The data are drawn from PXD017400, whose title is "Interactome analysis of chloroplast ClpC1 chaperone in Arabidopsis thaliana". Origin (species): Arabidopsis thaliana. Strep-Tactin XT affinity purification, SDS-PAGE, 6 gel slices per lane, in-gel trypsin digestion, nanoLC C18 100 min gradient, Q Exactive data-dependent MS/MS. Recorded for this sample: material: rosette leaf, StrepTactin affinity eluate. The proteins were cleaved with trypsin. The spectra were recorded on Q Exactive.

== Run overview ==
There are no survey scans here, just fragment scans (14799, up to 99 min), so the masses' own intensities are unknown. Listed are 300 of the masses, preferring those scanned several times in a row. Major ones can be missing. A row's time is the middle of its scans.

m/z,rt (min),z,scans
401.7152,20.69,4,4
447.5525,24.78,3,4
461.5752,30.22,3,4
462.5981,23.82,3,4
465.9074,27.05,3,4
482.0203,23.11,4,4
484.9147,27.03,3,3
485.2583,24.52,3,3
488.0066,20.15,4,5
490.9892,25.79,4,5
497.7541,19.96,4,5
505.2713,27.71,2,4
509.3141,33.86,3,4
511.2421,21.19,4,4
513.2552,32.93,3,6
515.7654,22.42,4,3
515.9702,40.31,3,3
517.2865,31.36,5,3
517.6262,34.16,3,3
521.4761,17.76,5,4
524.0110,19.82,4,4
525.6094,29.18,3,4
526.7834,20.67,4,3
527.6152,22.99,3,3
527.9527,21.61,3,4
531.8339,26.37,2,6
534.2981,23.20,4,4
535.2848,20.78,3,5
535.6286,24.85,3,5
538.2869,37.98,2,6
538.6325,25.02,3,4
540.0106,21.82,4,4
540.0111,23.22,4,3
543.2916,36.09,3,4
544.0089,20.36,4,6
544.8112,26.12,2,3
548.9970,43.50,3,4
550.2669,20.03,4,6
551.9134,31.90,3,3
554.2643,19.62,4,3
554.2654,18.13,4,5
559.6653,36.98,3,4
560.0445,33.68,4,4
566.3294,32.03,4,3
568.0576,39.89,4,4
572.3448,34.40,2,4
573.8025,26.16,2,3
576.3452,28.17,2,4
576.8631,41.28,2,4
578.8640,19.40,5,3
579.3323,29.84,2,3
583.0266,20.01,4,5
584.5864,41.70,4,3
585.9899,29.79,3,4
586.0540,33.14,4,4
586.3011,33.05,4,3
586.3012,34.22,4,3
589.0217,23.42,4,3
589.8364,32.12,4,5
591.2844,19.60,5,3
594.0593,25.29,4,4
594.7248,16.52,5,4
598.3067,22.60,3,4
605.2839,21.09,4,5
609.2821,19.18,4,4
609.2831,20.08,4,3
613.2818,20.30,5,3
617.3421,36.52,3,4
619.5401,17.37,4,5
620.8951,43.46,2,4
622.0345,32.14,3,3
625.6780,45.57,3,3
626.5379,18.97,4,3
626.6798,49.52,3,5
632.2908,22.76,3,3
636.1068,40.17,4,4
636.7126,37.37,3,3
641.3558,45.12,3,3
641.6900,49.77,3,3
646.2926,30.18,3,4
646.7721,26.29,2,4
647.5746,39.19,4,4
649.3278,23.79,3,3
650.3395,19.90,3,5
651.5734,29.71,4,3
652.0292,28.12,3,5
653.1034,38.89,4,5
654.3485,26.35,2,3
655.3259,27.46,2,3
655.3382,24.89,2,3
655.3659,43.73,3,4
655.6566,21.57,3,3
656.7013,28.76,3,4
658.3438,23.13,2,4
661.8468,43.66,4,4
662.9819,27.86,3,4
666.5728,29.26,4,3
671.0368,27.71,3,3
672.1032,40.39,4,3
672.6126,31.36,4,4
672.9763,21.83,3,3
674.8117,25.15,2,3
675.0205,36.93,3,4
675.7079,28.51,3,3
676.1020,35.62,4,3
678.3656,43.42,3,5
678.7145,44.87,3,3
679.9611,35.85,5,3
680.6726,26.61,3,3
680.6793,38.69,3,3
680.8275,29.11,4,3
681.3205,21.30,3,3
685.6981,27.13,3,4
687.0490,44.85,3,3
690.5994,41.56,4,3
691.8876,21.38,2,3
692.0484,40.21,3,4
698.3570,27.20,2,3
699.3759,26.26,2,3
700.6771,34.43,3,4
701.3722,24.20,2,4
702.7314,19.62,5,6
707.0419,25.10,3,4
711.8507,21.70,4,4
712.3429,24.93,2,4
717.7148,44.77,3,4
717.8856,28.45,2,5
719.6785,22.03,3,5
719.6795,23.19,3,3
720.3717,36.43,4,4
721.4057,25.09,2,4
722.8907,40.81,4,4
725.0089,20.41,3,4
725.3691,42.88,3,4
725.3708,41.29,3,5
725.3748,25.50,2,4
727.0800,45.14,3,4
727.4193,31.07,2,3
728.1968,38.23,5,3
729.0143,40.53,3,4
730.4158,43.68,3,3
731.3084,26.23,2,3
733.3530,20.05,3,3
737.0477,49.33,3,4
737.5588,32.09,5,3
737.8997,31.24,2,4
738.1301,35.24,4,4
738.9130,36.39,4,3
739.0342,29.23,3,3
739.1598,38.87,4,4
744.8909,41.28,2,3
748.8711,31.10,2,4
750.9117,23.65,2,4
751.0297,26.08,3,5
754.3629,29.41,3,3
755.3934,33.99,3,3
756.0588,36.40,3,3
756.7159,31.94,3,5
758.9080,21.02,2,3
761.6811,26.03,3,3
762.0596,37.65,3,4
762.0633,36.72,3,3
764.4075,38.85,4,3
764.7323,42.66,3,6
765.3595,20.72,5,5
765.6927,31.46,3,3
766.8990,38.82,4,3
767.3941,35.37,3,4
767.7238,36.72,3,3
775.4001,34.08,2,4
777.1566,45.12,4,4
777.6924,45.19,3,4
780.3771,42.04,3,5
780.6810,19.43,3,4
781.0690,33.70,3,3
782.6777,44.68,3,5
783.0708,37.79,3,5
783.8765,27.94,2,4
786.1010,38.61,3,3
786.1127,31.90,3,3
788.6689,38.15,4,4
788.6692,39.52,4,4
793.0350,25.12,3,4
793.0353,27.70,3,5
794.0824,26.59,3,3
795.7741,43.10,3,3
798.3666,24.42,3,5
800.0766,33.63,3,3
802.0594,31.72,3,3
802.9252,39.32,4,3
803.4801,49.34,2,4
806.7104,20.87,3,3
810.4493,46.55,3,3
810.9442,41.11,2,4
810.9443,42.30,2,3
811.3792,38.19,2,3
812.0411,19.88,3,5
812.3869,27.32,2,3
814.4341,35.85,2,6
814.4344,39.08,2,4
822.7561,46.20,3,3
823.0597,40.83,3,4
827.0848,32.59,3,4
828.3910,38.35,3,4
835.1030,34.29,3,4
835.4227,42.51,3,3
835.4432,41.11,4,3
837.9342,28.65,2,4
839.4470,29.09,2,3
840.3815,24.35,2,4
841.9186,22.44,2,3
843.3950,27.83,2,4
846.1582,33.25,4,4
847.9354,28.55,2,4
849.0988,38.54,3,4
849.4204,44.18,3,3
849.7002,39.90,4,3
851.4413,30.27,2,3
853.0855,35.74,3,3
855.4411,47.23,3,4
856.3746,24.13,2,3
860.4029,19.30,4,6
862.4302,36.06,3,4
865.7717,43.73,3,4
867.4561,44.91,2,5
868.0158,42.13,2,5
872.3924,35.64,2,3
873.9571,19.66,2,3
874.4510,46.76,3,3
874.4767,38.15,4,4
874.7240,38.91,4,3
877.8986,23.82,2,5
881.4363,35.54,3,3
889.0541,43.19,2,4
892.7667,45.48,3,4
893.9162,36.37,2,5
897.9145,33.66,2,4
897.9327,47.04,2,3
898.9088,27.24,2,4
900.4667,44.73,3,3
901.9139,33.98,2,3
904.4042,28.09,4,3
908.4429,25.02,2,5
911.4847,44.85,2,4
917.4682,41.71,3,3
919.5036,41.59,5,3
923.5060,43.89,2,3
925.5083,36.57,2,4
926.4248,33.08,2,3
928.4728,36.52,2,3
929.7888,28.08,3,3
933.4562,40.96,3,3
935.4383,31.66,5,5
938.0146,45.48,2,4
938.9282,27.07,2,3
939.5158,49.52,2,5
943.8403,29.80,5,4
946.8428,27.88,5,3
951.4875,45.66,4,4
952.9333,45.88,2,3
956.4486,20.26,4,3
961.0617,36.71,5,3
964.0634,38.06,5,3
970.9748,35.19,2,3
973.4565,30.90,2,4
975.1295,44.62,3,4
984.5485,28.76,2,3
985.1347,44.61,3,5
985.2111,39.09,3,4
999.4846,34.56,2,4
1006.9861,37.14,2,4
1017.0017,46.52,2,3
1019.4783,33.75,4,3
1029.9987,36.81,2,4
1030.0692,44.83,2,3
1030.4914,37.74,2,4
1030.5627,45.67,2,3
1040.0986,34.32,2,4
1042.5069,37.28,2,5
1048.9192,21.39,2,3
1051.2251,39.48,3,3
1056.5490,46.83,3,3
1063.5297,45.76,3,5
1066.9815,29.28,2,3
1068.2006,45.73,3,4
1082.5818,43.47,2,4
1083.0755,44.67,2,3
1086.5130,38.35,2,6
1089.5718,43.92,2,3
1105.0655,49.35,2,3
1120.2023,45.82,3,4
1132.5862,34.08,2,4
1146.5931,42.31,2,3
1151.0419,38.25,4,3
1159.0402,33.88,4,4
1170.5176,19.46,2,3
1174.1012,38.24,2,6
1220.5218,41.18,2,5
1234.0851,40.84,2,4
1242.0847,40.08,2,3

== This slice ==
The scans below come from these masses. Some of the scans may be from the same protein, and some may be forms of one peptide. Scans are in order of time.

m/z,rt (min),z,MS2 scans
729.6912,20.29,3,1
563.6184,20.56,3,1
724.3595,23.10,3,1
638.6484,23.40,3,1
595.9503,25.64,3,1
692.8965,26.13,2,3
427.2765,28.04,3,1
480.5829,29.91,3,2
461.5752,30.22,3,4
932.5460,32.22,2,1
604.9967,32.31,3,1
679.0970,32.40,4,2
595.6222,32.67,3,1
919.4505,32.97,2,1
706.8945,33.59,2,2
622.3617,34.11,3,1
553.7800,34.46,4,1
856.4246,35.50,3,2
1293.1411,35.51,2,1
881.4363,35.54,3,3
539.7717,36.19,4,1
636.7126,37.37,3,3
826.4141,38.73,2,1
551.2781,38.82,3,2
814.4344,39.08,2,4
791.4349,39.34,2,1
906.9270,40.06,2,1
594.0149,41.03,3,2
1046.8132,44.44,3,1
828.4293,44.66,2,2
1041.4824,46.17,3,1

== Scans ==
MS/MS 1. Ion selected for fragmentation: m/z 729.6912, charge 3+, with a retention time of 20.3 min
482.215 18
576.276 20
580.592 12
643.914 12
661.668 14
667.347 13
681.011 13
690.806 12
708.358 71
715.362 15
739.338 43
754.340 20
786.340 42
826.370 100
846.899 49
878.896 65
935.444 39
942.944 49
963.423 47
Fragment matches: 576.28 -> y5; 739.34 -> y6; 826.37 -> y7; 963.42 -> y8; 482.22 -> y8^2+; 786.34 -> y14^2+; 878.90 -> y15^2+; 935.44 -> y16^2+; 942.94 -> b17^2+; 754.34 -> y14-CH4SO^2+; 846.90 -> y15-CH4SO^2+; 708.36 -> p-CH4SO^3+
First choice: FGIIK(+57.02)GTM(+15.99)TTTHSYTGDQR, low

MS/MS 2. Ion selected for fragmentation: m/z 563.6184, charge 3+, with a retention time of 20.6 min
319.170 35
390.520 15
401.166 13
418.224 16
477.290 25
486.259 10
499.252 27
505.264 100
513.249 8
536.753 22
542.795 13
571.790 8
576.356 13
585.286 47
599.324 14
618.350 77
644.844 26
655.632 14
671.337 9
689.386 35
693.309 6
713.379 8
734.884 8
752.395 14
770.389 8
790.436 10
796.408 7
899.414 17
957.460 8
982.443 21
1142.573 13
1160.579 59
Fragment matches: 505.26 -> y5; 618.35 -> y6; 689.39 -> y7; 790.44 -> y8; 1160.58 -> y12; 644.84 -> y13^2+; 401.17 -> b4; 899.41 -> b9; 1142.57 -> y12-H2O; 571.79 -> y12-H2O^2+; 982.44 -> b10-H2O
First choice: DADVKPSGETAISVDGK, fairly high

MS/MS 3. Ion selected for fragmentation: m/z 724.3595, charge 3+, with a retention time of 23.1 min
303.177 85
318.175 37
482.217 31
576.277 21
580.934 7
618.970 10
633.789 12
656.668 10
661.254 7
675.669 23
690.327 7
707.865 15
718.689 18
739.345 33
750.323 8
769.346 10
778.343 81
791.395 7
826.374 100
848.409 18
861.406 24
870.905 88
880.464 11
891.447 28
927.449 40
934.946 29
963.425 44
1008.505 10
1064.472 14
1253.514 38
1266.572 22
Fragment matches: 303.18 -> y2; 576.28 -> y5; 739.35 -> y6; 826.37 -> y7; 963.43 -> y8; 482.22 -> y8^2+; 1064.47 -> y9; 1266.57 -> y11; 633.79 -> y11^2+; 778.34 -> y14^2+; 870.91 -> y15^2+; 927.45 -> y16^2+; 318.18 -> b3; 934.95 -> b17^2+; 769.35 -> y14-H2O^2+; 707.87 -> b13-H2O^2+; 718.69 -> p-NH3^3+
First choice: FGIIK(+57.02)GTMTTTHSYTGDQR, medium or FGIIKGTM(+57.02)TTTHSYTGDQR, very low
Localization is not certain.

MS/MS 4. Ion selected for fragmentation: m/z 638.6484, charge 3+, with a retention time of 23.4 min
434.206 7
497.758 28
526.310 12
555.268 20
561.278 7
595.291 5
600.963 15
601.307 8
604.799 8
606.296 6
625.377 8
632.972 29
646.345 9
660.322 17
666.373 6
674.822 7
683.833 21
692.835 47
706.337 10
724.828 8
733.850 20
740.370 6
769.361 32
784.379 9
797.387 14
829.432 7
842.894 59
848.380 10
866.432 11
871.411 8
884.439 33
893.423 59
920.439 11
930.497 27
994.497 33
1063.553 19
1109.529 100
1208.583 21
Fragment matches: 994.50 -> y9; 497.76 -> y9^2+; 1109.53 -> y10; 555.27 -> y10^2+; 1208.58 -> y11; 604.80 -> y11^2+; 733.85 -> y13^2+; 769.36 -> y14^2+; 842.89 -> y15^2+; 893.42 -> y16^2+; 706.34 -> b6; 920.44 -> b8; 784.38 -> b14^2+; 660.32 -> y12-H2O^2+; 724.83 -> y13-H2O^2+; 674.82 -> b12-NH3^2+; 632.97 -> p-NH3^3+
First choice: KTFAEEVN(+0.98)AAFRDSAEK, high

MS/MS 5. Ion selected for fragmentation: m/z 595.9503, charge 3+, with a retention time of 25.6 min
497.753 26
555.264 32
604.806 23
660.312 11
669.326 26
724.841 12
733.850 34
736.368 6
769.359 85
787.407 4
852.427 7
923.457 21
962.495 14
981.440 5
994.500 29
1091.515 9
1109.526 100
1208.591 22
Relative to scan 4, the neutral mass is about 128.09 Da lighter. Shared peaks include that scan's y9, y9^2+, y10, y10^2+, y11, y11^2+, y13^2+ and y14^2+.
Fragment matches: 852.43 -> y7; 923.46 -> y8; 994.50 -> y9; 497.75 -> y9^2+; 1109.53 -> y10; 555.26 -> y10^2+; 1208.59 -> y11; 604.81 -> y11^2+; 669.33 -> y12^2+; 733.85 -> y13^2+; 769.36 -> y14^2+; 1091.52 -> y10-H2O; 660.31 -> y12-H2O^2+; 724.84 -> y13-H2O^2+
First choice: TFAEEVN(+0.98)AAFRDSAEK, high

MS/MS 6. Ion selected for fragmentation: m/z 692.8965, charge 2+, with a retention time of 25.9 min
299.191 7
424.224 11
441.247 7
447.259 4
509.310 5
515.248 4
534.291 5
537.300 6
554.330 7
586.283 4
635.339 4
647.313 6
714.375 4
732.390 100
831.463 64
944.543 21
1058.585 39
Fragment matches: 447.26 -> y5; 534.29 -> y6; 635.34 -> y7; 732.39 -> y8; 831.46 -> y9; 944.54 -> y10; 1058.59 -> y11; 441.25 -> b5; 554.33 -> b6; 714.38 -> y8-H2O; 424.22 -> b5-NH3; 537.30 -> b6-NH3; 515.25 -> internal-PTSTGA
First choice: AAALNIVPTSTGAAK, high

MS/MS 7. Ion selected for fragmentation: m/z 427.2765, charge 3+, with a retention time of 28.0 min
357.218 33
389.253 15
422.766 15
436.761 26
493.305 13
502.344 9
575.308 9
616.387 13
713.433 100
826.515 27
Fragment matches: 389.25 -> y3; 502.34 -> y4; 616.39 -> y5; 713.43 -> y6; 357.22 -> y6^2+; 826.52 -> y7
First choice: AVALVLPNLK(+57.02)GK, very low

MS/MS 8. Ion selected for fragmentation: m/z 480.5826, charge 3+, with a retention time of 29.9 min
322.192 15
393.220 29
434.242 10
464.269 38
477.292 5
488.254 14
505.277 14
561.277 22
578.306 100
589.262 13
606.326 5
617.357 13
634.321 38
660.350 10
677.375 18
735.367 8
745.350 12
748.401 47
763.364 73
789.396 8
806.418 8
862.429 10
Fragment matches: 322.19 -> y2; 578.31 -> y5; 677.38 -> y6; 806.42 -> y7; 434.24 -> b3; 505.28 -> b4; 634.32 -> b5; 763.36 -> b6; 862.43 -> b7; 561.28 -> y5-NH3; 660.35 -> y6-NH3; 789.40 -> y7-NH3; 488.25 -> b4-NH3; 745.35 -> b6-H2O; 606.33 -> a5; 735.37 -> a6
First choice: (+57.02)-KTFAEEVNAAFR, low or K(+57.02)TFAEEVNAAFR, very low
Localization is not certain.

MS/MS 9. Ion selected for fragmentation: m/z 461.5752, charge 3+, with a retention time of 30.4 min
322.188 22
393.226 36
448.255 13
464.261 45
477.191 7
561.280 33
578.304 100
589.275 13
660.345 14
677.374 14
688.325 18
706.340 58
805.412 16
Against scan 4, this peptide measures about 531.22 Da lighter. Shared peaks include scan 4's b6. Shifted by that mass: scan 4's y10 to 578.30 (y5 here), y11 to 677.37 (y6 here).
Fragment matches: 322.19 -> y2; 393.23 -> y3; 464.26 -> y4; 578.30 -> y5; 677.37 -> y6; 448.26 -> b4; 706.34 -> b6; 805.41 -> b7; 561.28 -> y5-NH3; 660.35 -> y6-NH3; 688.33 -> b6-H2O
First choice: KTFAEEVNAAFR, high

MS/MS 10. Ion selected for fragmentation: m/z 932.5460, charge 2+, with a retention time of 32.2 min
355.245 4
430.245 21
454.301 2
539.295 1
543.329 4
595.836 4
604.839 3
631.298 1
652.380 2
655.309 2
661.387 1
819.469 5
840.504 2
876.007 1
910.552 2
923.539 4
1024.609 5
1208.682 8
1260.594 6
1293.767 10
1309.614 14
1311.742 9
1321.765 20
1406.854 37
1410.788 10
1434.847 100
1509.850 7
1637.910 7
Fragment matches: 430.25 -> y3; 543.33 -> y4; 840.50 -> y7; 1311.74 -> y11; 1410.79 -> y12; 1509.85 -> y13; 1637.91 -> y14; 819.47 -> y14^2+; 876.01 -> y15^2+; 454.30 -> b4; 910.55 -> b8; 1024.61 -> b9; 1208.68 -> b11; 604.84 -> b11^2+; 1321.77 -> b12; 661.39 -> b12^2+; 1434.85 -> b13; 595.84 -> b11-H2O^2+; 652.38 -> b12-H2O^2+; 1293.77 -> a12; 1406.85 -> a13; 923.54 -> p-H2O^2+
First choice: IIQVVSNRNPSLLPWK, high

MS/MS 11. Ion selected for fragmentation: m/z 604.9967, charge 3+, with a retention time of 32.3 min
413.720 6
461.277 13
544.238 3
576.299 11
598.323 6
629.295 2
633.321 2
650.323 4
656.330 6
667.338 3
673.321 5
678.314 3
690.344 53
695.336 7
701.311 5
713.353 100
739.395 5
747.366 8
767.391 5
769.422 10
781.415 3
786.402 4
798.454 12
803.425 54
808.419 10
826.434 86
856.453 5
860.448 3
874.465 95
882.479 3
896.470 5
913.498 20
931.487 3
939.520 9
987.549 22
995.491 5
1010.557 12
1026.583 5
Fragment matches: 461.28 -> y5; 576.30 -> y6; 690.34 -> y7; 803.43 -> y8; 874.47 -> y9; 987.55 -> y10; 598.32 -> b5; 713.35 -> b6; 826.43 -> b7; 413.72 -> b7^2+; 939.52 -> b8; 1010.56 -> b9; 673.32 -> y7-NH3; 786.40 -> y8-NH3; 856.45 -> y9-H2O; 695.34 -> b6-H2O; 808.42 -> b7-H2O
First choice: (+57.02)-KDSPLDIIAINDTGGVK, very low or K(+57.02)DSPLDIIAINDTGGVK, very low or KD(+57.02)SPLDIIAINDTGGVK, very low
Localization is not certain.

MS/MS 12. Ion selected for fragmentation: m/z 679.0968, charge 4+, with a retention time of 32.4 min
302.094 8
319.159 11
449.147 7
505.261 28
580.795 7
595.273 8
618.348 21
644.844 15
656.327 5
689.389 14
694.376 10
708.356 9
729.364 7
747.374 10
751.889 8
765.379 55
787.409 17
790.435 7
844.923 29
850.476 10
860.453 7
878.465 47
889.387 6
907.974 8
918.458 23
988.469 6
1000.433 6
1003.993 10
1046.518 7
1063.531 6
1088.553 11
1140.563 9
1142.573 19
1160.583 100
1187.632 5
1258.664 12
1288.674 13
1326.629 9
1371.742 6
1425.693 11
Compared with scan 2, this peptide measures about 1024.52 Da heavier. Recurring here: scan 2's y5, y6, y7, y8, y12 and y13^2+. Shifted by that mass: that scan's b4 to 1425.69 (b13 here).
Fragment matches: 319.16 -> y3; 505.26 -> y5; 618.35 -> y6; 689.39 -> y7; 790.44 -> y8; 1063.53 -> y11; 1160.58 -> y12; 580.80 -> y12^2+; 1288.67 -> y13; 644.84 -> y13^2+; 694.38 -> y14^2+; 751.89 -> y15^2+; 787.41 -> y16^2+; 844.92 -> y17^2+; 918.46 -> y18^2+; 595.27 -> b5; 708.36 -> b6; 765.38 -> b7; 878.47 -> b8; 1140.56 -> b10; 1326.63 -> b12; 1425.69 -> b13; 1142.57 -> y12-H2O; 747.37 -> b7-H2O; 860.45 -> b8-H2O; 1003.99 -> b19-H2O^2+
First choice: KYDSTLGIFDADVKPSGETAISVDGK, high

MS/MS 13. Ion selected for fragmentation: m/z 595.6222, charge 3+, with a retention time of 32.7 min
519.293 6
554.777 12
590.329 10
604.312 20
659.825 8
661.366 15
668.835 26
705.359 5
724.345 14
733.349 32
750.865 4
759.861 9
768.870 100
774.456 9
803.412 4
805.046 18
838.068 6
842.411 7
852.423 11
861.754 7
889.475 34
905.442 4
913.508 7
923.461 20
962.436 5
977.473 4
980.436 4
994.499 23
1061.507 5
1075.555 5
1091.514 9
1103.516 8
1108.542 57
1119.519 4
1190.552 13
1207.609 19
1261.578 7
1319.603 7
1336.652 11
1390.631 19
Compared with scan 5, the neutral mass is about 0.98 Da lighter. The peaks in common include that scan's y7, y8 and y9. Moved by the same mass, divided by the ion's charge: scan 5's y10 to 1108.54, y10^2+ to 554.78, y11 to 1207.61, y11^2+ to 604.31, y12^2+ to 668.84.
Fragment matches: 705.36 -> y6; 852.42 -> y7; 923.46 -> y8; 994.50 -> y9; 1108.54 -> y10; 554.78 -> y10^2+; 1207.61 -> y11; 604.31 -> y11^2+; 1336.65 -> y12; 668.84 -> y12^2+; 733.35 -> y13^2+; 768.87 -> y14^2+; 842.41 -> y15^2+; 905.44 -> y8-H2O; 977.47 -> y9-NH3; 1091.51 -> y10-NH3; 659.83 -> y12-H2O^2+; 724.35 -> y13-H2O^2+; 759.86 -> y14-H2O^2+
First choice: TFAEEVNAAFRDSAEK, high
Further peaks fit a co-eluting peptide: LWDLAAGVSTR (2+, m/z 594.82): 519.29 -> y5; 590.33 -> y6; 661.37 -> y7; 889.48 -> y9; 1075.56 -> y10

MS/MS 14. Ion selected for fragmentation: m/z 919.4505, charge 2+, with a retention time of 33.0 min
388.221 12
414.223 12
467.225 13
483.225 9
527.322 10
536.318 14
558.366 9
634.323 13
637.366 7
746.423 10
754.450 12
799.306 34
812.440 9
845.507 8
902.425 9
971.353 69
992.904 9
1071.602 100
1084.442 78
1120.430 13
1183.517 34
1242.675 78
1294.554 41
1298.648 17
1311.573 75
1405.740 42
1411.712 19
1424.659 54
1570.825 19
Fragment matches: 467.23 -> y3; 799.31 -> y6; 971.35 -> y8; 1084.44 -> y9; 1183.52 -> y10; 1311.57 -> y11; 1424.66 -> y12; 527.32 -> b5; 754.45 -> b7; 1294.55 -> y11-NH3; 637.37 -> b6-H2O
First choice: GKDLLQVIGDC(+57.02)GDEYR, fairly high

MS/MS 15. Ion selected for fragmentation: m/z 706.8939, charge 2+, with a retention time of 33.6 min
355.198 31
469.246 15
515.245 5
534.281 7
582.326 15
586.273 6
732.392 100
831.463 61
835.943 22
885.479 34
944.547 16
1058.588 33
Fragment matches: 534.28 -> y6; 732.39 -> y8; 831.46 -> y9; 944.55 -> y10; 1058.59 -> y11; 355.20 -> b4; 469.25 -> b5; 582.33 -> b6; 515.25 -> internal-PTSTGA
First choice: (+27.99)-AAALNIVPTSTGAAK, very low

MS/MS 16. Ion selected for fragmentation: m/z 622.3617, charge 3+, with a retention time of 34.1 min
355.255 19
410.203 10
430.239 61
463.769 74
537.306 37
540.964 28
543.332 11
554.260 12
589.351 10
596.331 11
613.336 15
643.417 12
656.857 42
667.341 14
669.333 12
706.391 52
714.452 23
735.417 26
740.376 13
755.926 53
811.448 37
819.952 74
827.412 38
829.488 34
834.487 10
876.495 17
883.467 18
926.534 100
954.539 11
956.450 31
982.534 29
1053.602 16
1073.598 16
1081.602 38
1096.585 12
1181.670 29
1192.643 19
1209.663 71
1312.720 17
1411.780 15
Relative to scan 10, the neutral mass is about 0.99 Da heavier. The peaks in common include scan 10's y3 and y4. Moved by the same mass, divided by the ion's charge: that scan's b11 to 1209.66, y11 to 1312.72, y12 to 1411.78, y14^2+ to 819.95, y15^2+ to 876.50.
Fragment matches: 430.24 -> y3; 543.33 -> y4; 954.54 -> y8; 613.34 -> y10^2+; 1312.72 -> y11; 656.86 -> y11^2+; 1411.78 -> y12; 706.39 -> y12^2+; 755.93 -> y13^2+; 819.95 -> y14^2+; 876.50 -> y15^2+; 1209.66 -> b11; 811.45 -> y14-NH3^2+; 1192.64 -> b11-NH3; 596.33 -> b11-H2O^2+; 1181.67 -> a11
First choice: IIQVVSN(+0.98)RNPSLLPWK, medium or IIQVVSNRN(+0.98)PSLLPWK, very low
Localization is not certain.

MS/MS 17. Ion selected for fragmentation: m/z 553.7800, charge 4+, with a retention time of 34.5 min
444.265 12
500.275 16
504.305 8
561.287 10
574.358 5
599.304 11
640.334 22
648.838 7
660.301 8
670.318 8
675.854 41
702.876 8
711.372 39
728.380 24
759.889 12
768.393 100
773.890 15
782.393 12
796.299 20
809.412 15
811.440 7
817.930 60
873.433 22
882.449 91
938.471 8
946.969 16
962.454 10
Fragment matches: 574.36 -> y4; 640.33 -> y10^2+; 675.85 -> y11^2+; 711.37 -> y12^2+; 768.39 -> y13^2+; 817.93 -> y14^2+; 882.45 -> y15^2+; 946.97 -> y16^2+; 809.41 -> y14-NH3^2+
First choice: TFAEEVNAAFRDSAEK(+57.02)ELK, very low or TFAEEVNAAFRDSAEKE(+57.02)LK, very low
Localization is not certain.

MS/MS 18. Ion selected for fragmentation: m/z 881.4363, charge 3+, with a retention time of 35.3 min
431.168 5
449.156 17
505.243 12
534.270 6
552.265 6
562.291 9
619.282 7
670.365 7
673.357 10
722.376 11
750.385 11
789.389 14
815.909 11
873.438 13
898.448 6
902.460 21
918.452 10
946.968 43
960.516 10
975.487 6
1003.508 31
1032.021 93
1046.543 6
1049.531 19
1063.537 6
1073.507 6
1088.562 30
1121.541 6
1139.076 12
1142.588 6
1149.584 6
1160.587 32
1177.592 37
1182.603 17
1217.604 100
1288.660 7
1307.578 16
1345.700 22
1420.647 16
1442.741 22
Fragment matches: 1063.54 -> y11; 1160.59 -> y12; 1345.70 -> y13; 673.36 -> y13^2+; 815.91 -> y16^2+; 873.44 -> y17^2+; 946.97 -> y18^2+; 1003.51 -> y19^2+; 1032.02 -> y20^2+; 1088.56 -> y21^2+; 1139.08 -> y22^2+; 1182.60 -> y23^2+; 902.46 -> y9-NH3; 1142.59 -> y12-H2O; 619.28 -> b6-H2O
First choice: YDSTLGIFDADVK(+57.02)PSGETAISVDGK, very low or YDSTLGIFDADVKPSGETAISVD(+57.02)GK, very low
Localization is not certain.

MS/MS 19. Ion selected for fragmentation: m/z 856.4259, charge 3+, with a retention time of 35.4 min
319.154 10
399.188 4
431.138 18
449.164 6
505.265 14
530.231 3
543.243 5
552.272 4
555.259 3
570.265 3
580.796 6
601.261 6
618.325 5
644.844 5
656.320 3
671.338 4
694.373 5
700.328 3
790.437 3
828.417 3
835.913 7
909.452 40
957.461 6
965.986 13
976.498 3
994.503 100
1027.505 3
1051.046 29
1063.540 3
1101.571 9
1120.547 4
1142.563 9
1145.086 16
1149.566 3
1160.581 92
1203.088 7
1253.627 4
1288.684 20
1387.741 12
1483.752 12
Fragment matches: 505.27 -> y5; 790.44 -> y8; 976.50 -> y10; 1063.54 -> y11; 1160.58 -> y12; 580.80 -> y12^2+; 1288.68 -> y13; 644.84 -> y13^2+; 1387.74 -> y14; 694.37 -> y14^2+; 835.91 -> y17^2+; 909.45 -> y18^2+; 965.99 -> y19^2+; 994.50 -> y20^2+; 1051.05 -> y21^2+; 1101.57 -> y22^2+; 1145.09 -> y23^2+; 1142.56 -> y12-H2O; 449.16 -> b4-H2O; 543.24 -> internal-PSGETA
First choice: YDSTLGIFD(-18.01)ADVKPSGETAISVDGK, low or YDSTLGIFDAD(-18.01)VKPSGETAISVDGK, low
Localization is not certain.

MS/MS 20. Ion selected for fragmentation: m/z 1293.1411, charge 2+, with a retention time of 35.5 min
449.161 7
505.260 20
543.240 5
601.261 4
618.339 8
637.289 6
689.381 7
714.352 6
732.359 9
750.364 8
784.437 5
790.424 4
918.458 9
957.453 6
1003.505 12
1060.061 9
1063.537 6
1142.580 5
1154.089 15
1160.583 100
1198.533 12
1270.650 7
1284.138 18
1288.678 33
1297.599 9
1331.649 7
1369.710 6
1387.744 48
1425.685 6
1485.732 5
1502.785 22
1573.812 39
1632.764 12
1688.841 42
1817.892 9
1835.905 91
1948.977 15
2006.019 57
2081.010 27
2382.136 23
Compared with scan 12, the neutral mass is about 128.09 Da lighter. Shared peaks include scan 12's y5, y6, y7, y8, y11, y12, y13 and y18^2+. Shifted by that mass: scan 12's b7 to 637.29 (b6 here), b8 to 750.36 (b7 here), b12 to 1198.53 (b11 here), b13 to 1297.60 (b12 here).
Fragment matches: 505.26 -> y5; 618.34 -> y6; 689.38 -> y7; 790.42 -> y8; 1063.54 -> y11; 1160.58 -> y12; 1288.68 -> y13; 1387.74 -> y14; 1502.79 -> y15; 1573.81 -> y16; 1688.84 -> y17; 1835.91 -> y18; 918.46 -> y18^2+; 1948.98 -> y19; 2006.02 -> y20; 1003.51 -> y20^2+; 1060.06 -> y21^2+; 1154.09 -> y23^2+; 637.29 -> b6; 750.36 -> b7; 1198.53 -> b11; 1297.60 -> b12; 1425.69 -> b13; 2081.01 -> b20; 2382.14 -> b23; 1142.58 -> y12-H2O; 1270.65 -> y13-H2O; 1369.71 -> y14-H2O; 1485.73 -> y15-NH3; 1817.89 -> y18-H2O; 449.16 -> b4-H2O; 732.36 -> b7-H2O; 1284.14 -> p-H2O^2+; 543.24 -> internal-PSGETA
First choice: YDSTLGIFDADVKPSGETAISVDGK, high

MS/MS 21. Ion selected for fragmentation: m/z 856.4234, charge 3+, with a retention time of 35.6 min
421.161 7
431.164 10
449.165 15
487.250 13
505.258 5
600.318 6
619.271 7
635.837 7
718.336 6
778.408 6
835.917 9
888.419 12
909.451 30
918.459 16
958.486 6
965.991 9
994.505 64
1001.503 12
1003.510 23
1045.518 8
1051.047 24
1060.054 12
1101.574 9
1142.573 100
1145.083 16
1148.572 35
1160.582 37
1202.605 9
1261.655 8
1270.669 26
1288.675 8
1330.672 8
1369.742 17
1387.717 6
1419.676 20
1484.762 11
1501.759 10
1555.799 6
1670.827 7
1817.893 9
Fragment matches: no assignments
First choice: unidentified

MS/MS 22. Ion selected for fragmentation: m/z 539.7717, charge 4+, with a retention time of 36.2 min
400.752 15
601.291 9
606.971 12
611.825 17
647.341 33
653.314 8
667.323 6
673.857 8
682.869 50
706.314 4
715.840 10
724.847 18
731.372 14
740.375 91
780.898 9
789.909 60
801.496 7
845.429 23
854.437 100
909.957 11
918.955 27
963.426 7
Against scan 5, the neutral mass is about 370.23 Da heavier. Moved by the same mass, divided by the ion's charge: that scan's y9^2+ to 682.87 (y12^2+ here), y10^2+ to 740.38 (y13^2+ here), y11^2+ to 789.91 (y14^2+ here), y12^2+ to 854.44 (y15^2+ here), y13^2+ to 918.96 (y16^2+ here).
Fragment matches: 611.83 -> y10^2+; 647.34 -> y11^2+; 682.87 -> y12^2+; 740.38 -> y13^2+; 789.91 -> y14^2+; 854.44 -> y15^2+; 918.96 -> y16^2+; 673.86 -> y12-H2O^2+; 731.37 -> y13-H2O^2+; 780.90 -> y14-H2O^2+; 845.43 -> y15-H2O^2+; 909.96 -> y16-H2O^2+
First choice: TFAEEVN(+0.98)AAFRDSAEKELK, fairly high

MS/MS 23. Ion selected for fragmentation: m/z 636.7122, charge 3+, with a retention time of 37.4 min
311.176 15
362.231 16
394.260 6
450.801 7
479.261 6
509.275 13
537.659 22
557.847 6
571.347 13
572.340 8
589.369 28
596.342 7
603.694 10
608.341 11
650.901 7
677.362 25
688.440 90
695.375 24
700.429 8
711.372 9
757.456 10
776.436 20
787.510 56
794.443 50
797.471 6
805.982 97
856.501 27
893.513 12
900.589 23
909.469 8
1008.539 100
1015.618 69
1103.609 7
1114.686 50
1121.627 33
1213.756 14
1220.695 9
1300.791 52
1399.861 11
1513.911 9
Fragment matches: 589.37 -> y5; 688.44 -> y6; 787.51 -> y7; 394.26 -> y7^2+; 900.59 -> y8; 450.80 -> y8^2+; 1015.62 -> y9; 1114.69 -> y10; 557.85 -> y10^2+; 1213.76 -> y11; 1300.79 -> y12; 650.90 -> y12^2+; 1399.86 -> y13; 700.43 -> y13^2+; 1513.91 -> y14; 757.46 -> y14^2+; 805.98 -> y15^2+; 537.66 -> y15^3+; 856.50 -> y16^2+; 603.69 -> y17^3+; 509.28 -> b5; 608.34 -> b6; 695.38 -> b7; 794.44 -> b8; 893.51 -> b9; 1008.54 -> b10; 1121.63 -> b11; 1220.70 -> b12; 572.34 -> y5-NH3; 797.47 -> y15-NH3^2+; 677.36 -> b7-H2O; 776.44 -> b8-H2O; 1103.61 -> b11-H2O; 311.18 -> internal-PNV; 596.34 -> internal-PNVSVV
First choice: VPTPNVSVVDLVVQVSKK, medium or PVTPNVSVVDLVVQVSKK, very low
These differ by one swap of neighbours.

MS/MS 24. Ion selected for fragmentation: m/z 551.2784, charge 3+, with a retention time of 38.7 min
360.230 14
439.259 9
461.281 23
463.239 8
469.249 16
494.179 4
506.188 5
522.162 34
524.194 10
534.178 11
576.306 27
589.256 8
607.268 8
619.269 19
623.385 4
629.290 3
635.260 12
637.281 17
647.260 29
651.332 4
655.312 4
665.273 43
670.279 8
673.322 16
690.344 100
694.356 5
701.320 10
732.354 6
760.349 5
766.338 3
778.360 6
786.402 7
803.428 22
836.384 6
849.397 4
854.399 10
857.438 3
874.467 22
Fragment matches: 360.23 -> y4; 576.31 -> y6; 690.34 -> y7; 803.43 -> y8; 874.47 -> y9; 665.27 -> b6; 778.36 -> b7; 849.40 -> b8; 673.32 -> y7-NH3; 786.40 -> y8-NH3; 857.44 -> y9-NH3; 534.18 -> b5-H2O; 647.26 -> b6-H2O; 760.35 -> b7-H2O; 637.28 -> a6; 439.26 -> internal-PLDI
First choice: DSPLDIIAINDTGGVK + an aluminium ion in place of three protons (+23.958 Da) (site open), low

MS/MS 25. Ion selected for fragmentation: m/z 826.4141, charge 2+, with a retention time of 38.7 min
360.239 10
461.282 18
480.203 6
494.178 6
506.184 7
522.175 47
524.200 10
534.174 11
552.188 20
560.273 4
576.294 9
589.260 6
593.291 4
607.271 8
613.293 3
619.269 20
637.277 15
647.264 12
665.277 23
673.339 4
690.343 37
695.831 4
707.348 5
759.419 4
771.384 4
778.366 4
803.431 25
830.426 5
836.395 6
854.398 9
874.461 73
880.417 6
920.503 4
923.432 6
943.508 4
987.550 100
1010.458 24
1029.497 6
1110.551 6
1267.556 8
Fragment matches: 576.29 -> y6; 690.34 -> y7; 803.43 -> y8; 874.46 -> y9; 987.55 -> y10; 552.19 -> b5; 665.28 -> b6; 778.37 -> b7; 534.17 -> b5-H2O; 647.26 -> b6-H2O; 637.28 -> a6
First choice: DSPLDIIAINDTGGVK plus an aluminium ion in place of three protons (+23.958 Da), site not determined, low

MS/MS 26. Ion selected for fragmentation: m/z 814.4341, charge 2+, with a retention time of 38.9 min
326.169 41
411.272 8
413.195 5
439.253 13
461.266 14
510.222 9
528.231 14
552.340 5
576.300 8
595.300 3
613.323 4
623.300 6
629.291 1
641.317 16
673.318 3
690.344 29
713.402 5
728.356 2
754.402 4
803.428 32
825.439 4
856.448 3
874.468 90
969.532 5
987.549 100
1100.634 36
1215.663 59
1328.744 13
Fragment matches: 576.30 -> y6; 690.34 -> y7; 803.43 -> y8; 874.47 -> y9; 987.55 -> y10; 1100.63 -> y11; 1215.66 -> y12; 1328.74 -> y13; 713.40 -> y14^2+; 528.23 -> b5; 641.32 -> b6; 754.40 -> b7; 825.44 -> b8; 673.32 -> y7-NH3; 856.45 -> y9-H2O; 969.53 -> y10-H2O; 510.22 -> b5-H2O; 623.30 -> b6-H2O; 613.32 -> a6; 326.17 -> internal-PLD; 439.25 -> internal-PLDI; 552.34 -> internal-PLDII
First choice: DSPLDIIAINDTGGVK, high

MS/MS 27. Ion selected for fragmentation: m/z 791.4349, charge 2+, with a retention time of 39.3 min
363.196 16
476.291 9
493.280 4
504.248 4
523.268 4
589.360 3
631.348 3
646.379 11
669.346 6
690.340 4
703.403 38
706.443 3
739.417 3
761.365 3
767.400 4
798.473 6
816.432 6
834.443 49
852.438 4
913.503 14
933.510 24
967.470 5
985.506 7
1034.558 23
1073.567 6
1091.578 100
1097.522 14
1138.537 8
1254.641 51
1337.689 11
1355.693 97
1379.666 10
Fragment matches: 589.36 -> y5; 646.38 -> y6; 703.40 -> y7; 834.44 -> y8; 933.51 -> y9; 1034.56 -> y10; 1091.58 -> y11; 1254.64 -> y12; 1355.69 -> y13; 816.43 -> y8-H2O; 1073.57 -> y11-H2O; 1337.69 -> y13-H2O; 669.35 -> y13-H2O^2+; 631.35 -> b6-H2O
First choice: LITYGTVMGGLLSEK, high

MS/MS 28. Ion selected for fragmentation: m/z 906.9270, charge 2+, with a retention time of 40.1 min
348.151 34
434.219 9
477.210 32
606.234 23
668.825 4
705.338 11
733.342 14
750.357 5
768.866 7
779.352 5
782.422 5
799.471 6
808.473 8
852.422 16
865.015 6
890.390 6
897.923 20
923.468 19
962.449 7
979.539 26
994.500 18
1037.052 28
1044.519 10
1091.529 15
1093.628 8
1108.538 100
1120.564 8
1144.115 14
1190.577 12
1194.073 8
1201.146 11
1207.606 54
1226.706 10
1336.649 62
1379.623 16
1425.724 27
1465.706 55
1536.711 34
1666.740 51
Relative to scan 13, the neutral mass is about 27.99 Da heavier. The peaks in common include that scan's y8, y9, y10, y11, y12, y12^2+, y13^2+ and y14^2+.
Fragment matches: 434.22 -> y4; 852.42 -> y7; 923.47 -> y8; 994.50 -> y9; 1108.54 -> y10; 1207.61 -> y11; 1336.65 -> y12; 668.83 -> y12^2+; 1465.71 -> y13; 733.34 -> y13^2+; 1536.71 -> y14; 768.87 -> y14^2+; 348.15 -> b3; 606.23 -> b5; 890.39 -> b8; 1379.62 -> b12; 1666.74 -> b15; 1091.53 -> y10-NH3; 1190.58 -> y11-NH3; 897.92 -> p-H2O^2+
First choice: (+27.99)-TFAEEVNAAFRDSAEK, medium or T(+27.99)FAEEVNAAFRDSAEK, very low
Localization is not certain.

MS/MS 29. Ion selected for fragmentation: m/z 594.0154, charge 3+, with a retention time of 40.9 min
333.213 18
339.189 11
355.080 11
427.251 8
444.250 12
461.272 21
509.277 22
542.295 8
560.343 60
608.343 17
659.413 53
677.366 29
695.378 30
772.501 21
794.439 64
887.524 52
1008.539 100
Fragment matches: 333.21 -> y3; 461.27 -> y4; 560.34 -> y5; 659.41 -> y6; 772.50 -> y7; 887.52 -> y8; 509.28 -> b5; 608.34 -> b6; 695.38 -> b7; 794.44 -> b8; 1008.54 -> b10; 444.25 -> y4-NH3; 677.37 -> b7-H2O
First choice: VPTPNVSVVDLVVQVSK, high

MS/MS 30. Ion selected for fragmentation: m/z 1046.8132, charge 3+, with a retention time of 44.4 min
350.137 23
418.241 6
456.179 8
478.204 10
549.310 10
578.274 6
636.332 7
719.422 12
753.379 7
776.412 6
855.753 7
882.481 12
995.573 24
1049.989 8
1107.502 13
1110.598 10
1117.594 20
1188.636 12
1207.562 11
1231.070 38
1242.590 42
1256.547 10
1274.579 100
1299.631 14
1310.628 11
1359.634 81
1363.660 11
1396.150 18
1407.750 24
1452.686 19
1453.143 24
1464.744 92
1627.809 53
Fragment matches: 549.31 -> y4; 719.42 -> y6; 882.48 -> y7; 995.57 -> y8; 1110.60 -> y9; 1407.75 -> y12; 1464.74 -> y13; 1627.81 -> y14; 1231.07 -> y21^2+; 1274.58 -> y22^2+; 1359.63 -> y24^2+; 1452.69 -> y26^2+; 350.14 -> b3
First choice: YADAGLSTFDM(+15.99)ADHYGPAEDLYGIFINR, fairly high

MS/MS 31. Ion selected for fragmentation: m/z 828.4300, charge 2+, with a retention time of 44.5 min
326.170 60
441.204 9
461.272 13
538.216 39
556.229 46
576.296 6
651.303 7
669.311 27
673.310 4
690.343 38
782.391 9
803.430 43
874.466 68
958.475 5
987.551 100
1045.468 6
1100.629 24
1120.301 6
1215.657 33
Fragment matches: 461.27 -> y5; 576.30 -> y6; 690.34 -> y7; 803.43 -> y8; 874.47 -> y9; 987.55 -> y10; 1100.63 -> y11; 1215.66 -> y12; 441.20 -> b4; 556.23 -> b5; 669.31 -> b6; 782.39 -> b7; 673.31 -> y7-NH3; 538.22 -> b5-H2O; 651.30 -> b6-H2O; 326.17 -> internal-S(+27.99)PL
First choice: DS(+27.99)PLDIIAINDTGGVK, low or (+27.99)-DSPLDIIAINDTGGVK, low
Localization is not certain.

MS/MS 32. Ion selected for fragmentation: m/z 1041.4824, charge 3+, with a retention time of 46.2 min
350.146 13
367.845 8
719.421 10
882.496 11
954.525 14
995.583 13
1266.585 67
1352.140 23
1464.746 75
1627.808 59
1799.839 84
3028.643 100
Against scan 30, the neutral mass is about 15.99 Da lighter. Recurring here: that scan's y6, y7, y8, y13 and y14. Shifted by that mass, divided by the ion's charge: that scan's y22^2+ to 1266.59.
Fragment matches: 719.42 -> y6; 882.50 -> y7; 995.58 -> y8; 1464.75 -> y13; 1627.81 -> y14; 1266.59 -> y22^2+
First choice: YADAGLSTFDMADHYGPAEDLYGIFINR, low

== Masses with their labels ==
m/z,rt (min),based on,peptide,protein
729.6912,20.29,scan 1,FGIIK(+57.02)GTM(+15.99)TTTHSYTGDQR (only a guess),"GAPA1 (or a close relative), if the peptide is right"
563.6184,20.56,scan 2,DADVKPSGETAISVDGK,GAPA1
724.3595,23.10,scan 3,FGIIK(+57.02)GTMTTTHSYTGDQR (uncertain),"GAPA1 (or a close relative), if the peptide is right"
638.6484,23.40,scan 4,KTFAEEVN(+0.98)AAFRDSAEK,GAPA1
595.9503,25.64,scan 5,TFAEEVN(+0.98)AAFRDSAEK,GAPA1
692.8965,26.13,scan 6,AAALNIVPTSTGAAK,GAPA1 (or a close relative)
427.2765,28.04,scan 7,AVALVLPNLK(+57.02)GK (only a guess),"GAPA1 (or a close relative), if the peptide is right"
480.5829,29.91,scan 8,(+57.02)-KTFAEEVNAAFR (only a guess),"GAPA1 (or a close relative), if the peptide is right"
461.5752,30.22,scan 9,KTFAEEVNAAFR,GAPA1 (or a close relative)
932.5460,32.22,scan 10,IIQVVSNRNPSLLPWK,GAPA1
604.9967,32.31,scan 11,(+57.02)-KDSPLDIIAINDTGGVK (only a guess),"GAPA1, if the peptide is right"
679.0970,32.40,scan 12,KYDSTLGIFDADVKPSGETAISVDGK,GAPA1
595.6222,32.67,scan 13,TFAEEVNAAFRDSAEK,GAPA1
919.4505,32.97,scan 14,GKDLLQVIGDC(+57.02)GDEYR,hypothetical protein (A0A7G2EEC1)
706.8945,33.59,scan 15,(+27.99)-AAALNIVPTSTGAAK (only a guess),"GAPA1 (or a close relative), if the peptide is right"
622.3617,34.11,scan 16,IIQVVSN(+0.98)RNPSLLPWK (site uncertain),GAPA1
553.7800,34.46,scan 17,TFAEEVNAAFRDSAEK(+57.02)ELK (only a guess),"GAPA1, if the peptide is right"
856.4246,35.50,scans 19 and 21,YDSTLGIFD(-18.01)ADVKPSGETAISVDGK (site uncertain),GAPA1
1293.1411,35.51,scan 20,YDSTLGIFDADVKPSGETAISVDGK,GAPA1
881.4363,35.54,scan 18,YDSTLGIFDADVK(+57.02)PSGETAISVDGK (only a guess),"GAPA1, if the peptide is right"
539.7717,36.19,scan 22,TFAEEVN(+0.98)AAFRDSAEKELK,GAPA1
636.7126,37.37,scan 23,VPTPNVSVVDLVVQVSKK (uncertain),"GAPA1 (or a close relative), if the peptide is right"
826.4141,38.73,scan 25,DSPLDIIAINDTGGVK + an aluminium ion in place of three protons (+23.958 Da) (site open) (only a guess),"GAPA1, if the peptide is right"
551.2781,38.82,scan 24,DSPLDIIAINDTGGVK + an aluminium ion in place of three protons (+23.958 Da) (site open) (only a guess),"GAPA1, if the peptide is right"
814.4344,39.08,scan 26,DSPLDIIAINDTGGVK,GAPA1
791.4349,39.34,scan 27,LITYGTVMGGLLSEK,hypothetical protein (A0A7G2EEC1)
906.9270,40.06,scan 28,(+27.99)-TFAEEVNAAFRDSAEK (site uncertain),GAPA1
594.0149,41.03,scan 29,VPTPNVSVVDLVVQVSK,GAPA1 (or a close relative)
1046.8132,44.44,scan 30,YADAGLSTFDM(+15.99)ADHYGPAEDLYGIFINR,hypothetical protein (A0A7G2EEC1)
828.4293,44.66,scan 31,DS(+27.99)PLDIIAINDTGGVK (only a guess),"GAPA1, if the peptide is right"
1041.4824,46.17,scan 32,YADAGLSTFDMADHYGPAEDLYGIFINR (uncertain),"hypothetical protein (A0A7G2EEC1), if the peptide is right"

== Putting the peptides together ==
- Scans 2, 4, 5, 6, 9, 10, 12, 13, 16, 19, 20, 22, 26, 28 and 29: 11 peptides of Glyceraldehyde-3-phosphate dehydrogenase GAPA1, chloroplastic (GAPA1, P25856). These scans cover residues 85-100, 107-148, 261-275 and 295-331 of its 396 residues. 3 of the peptides could also come from a close relative. Scans 1, 3, 7, 8, 11, 15, 17, 18, 23, 24, 25 and 31 may belong here too.
- Scans 14, 27 and 30: 3 peptides of hypothetical protein (AT9943_LOCUS7852, A0A7G2EEC1). These scans cover residues 87-114, 244-258 and 367-382 of its 2252 residues. Scan 32 may belong here too.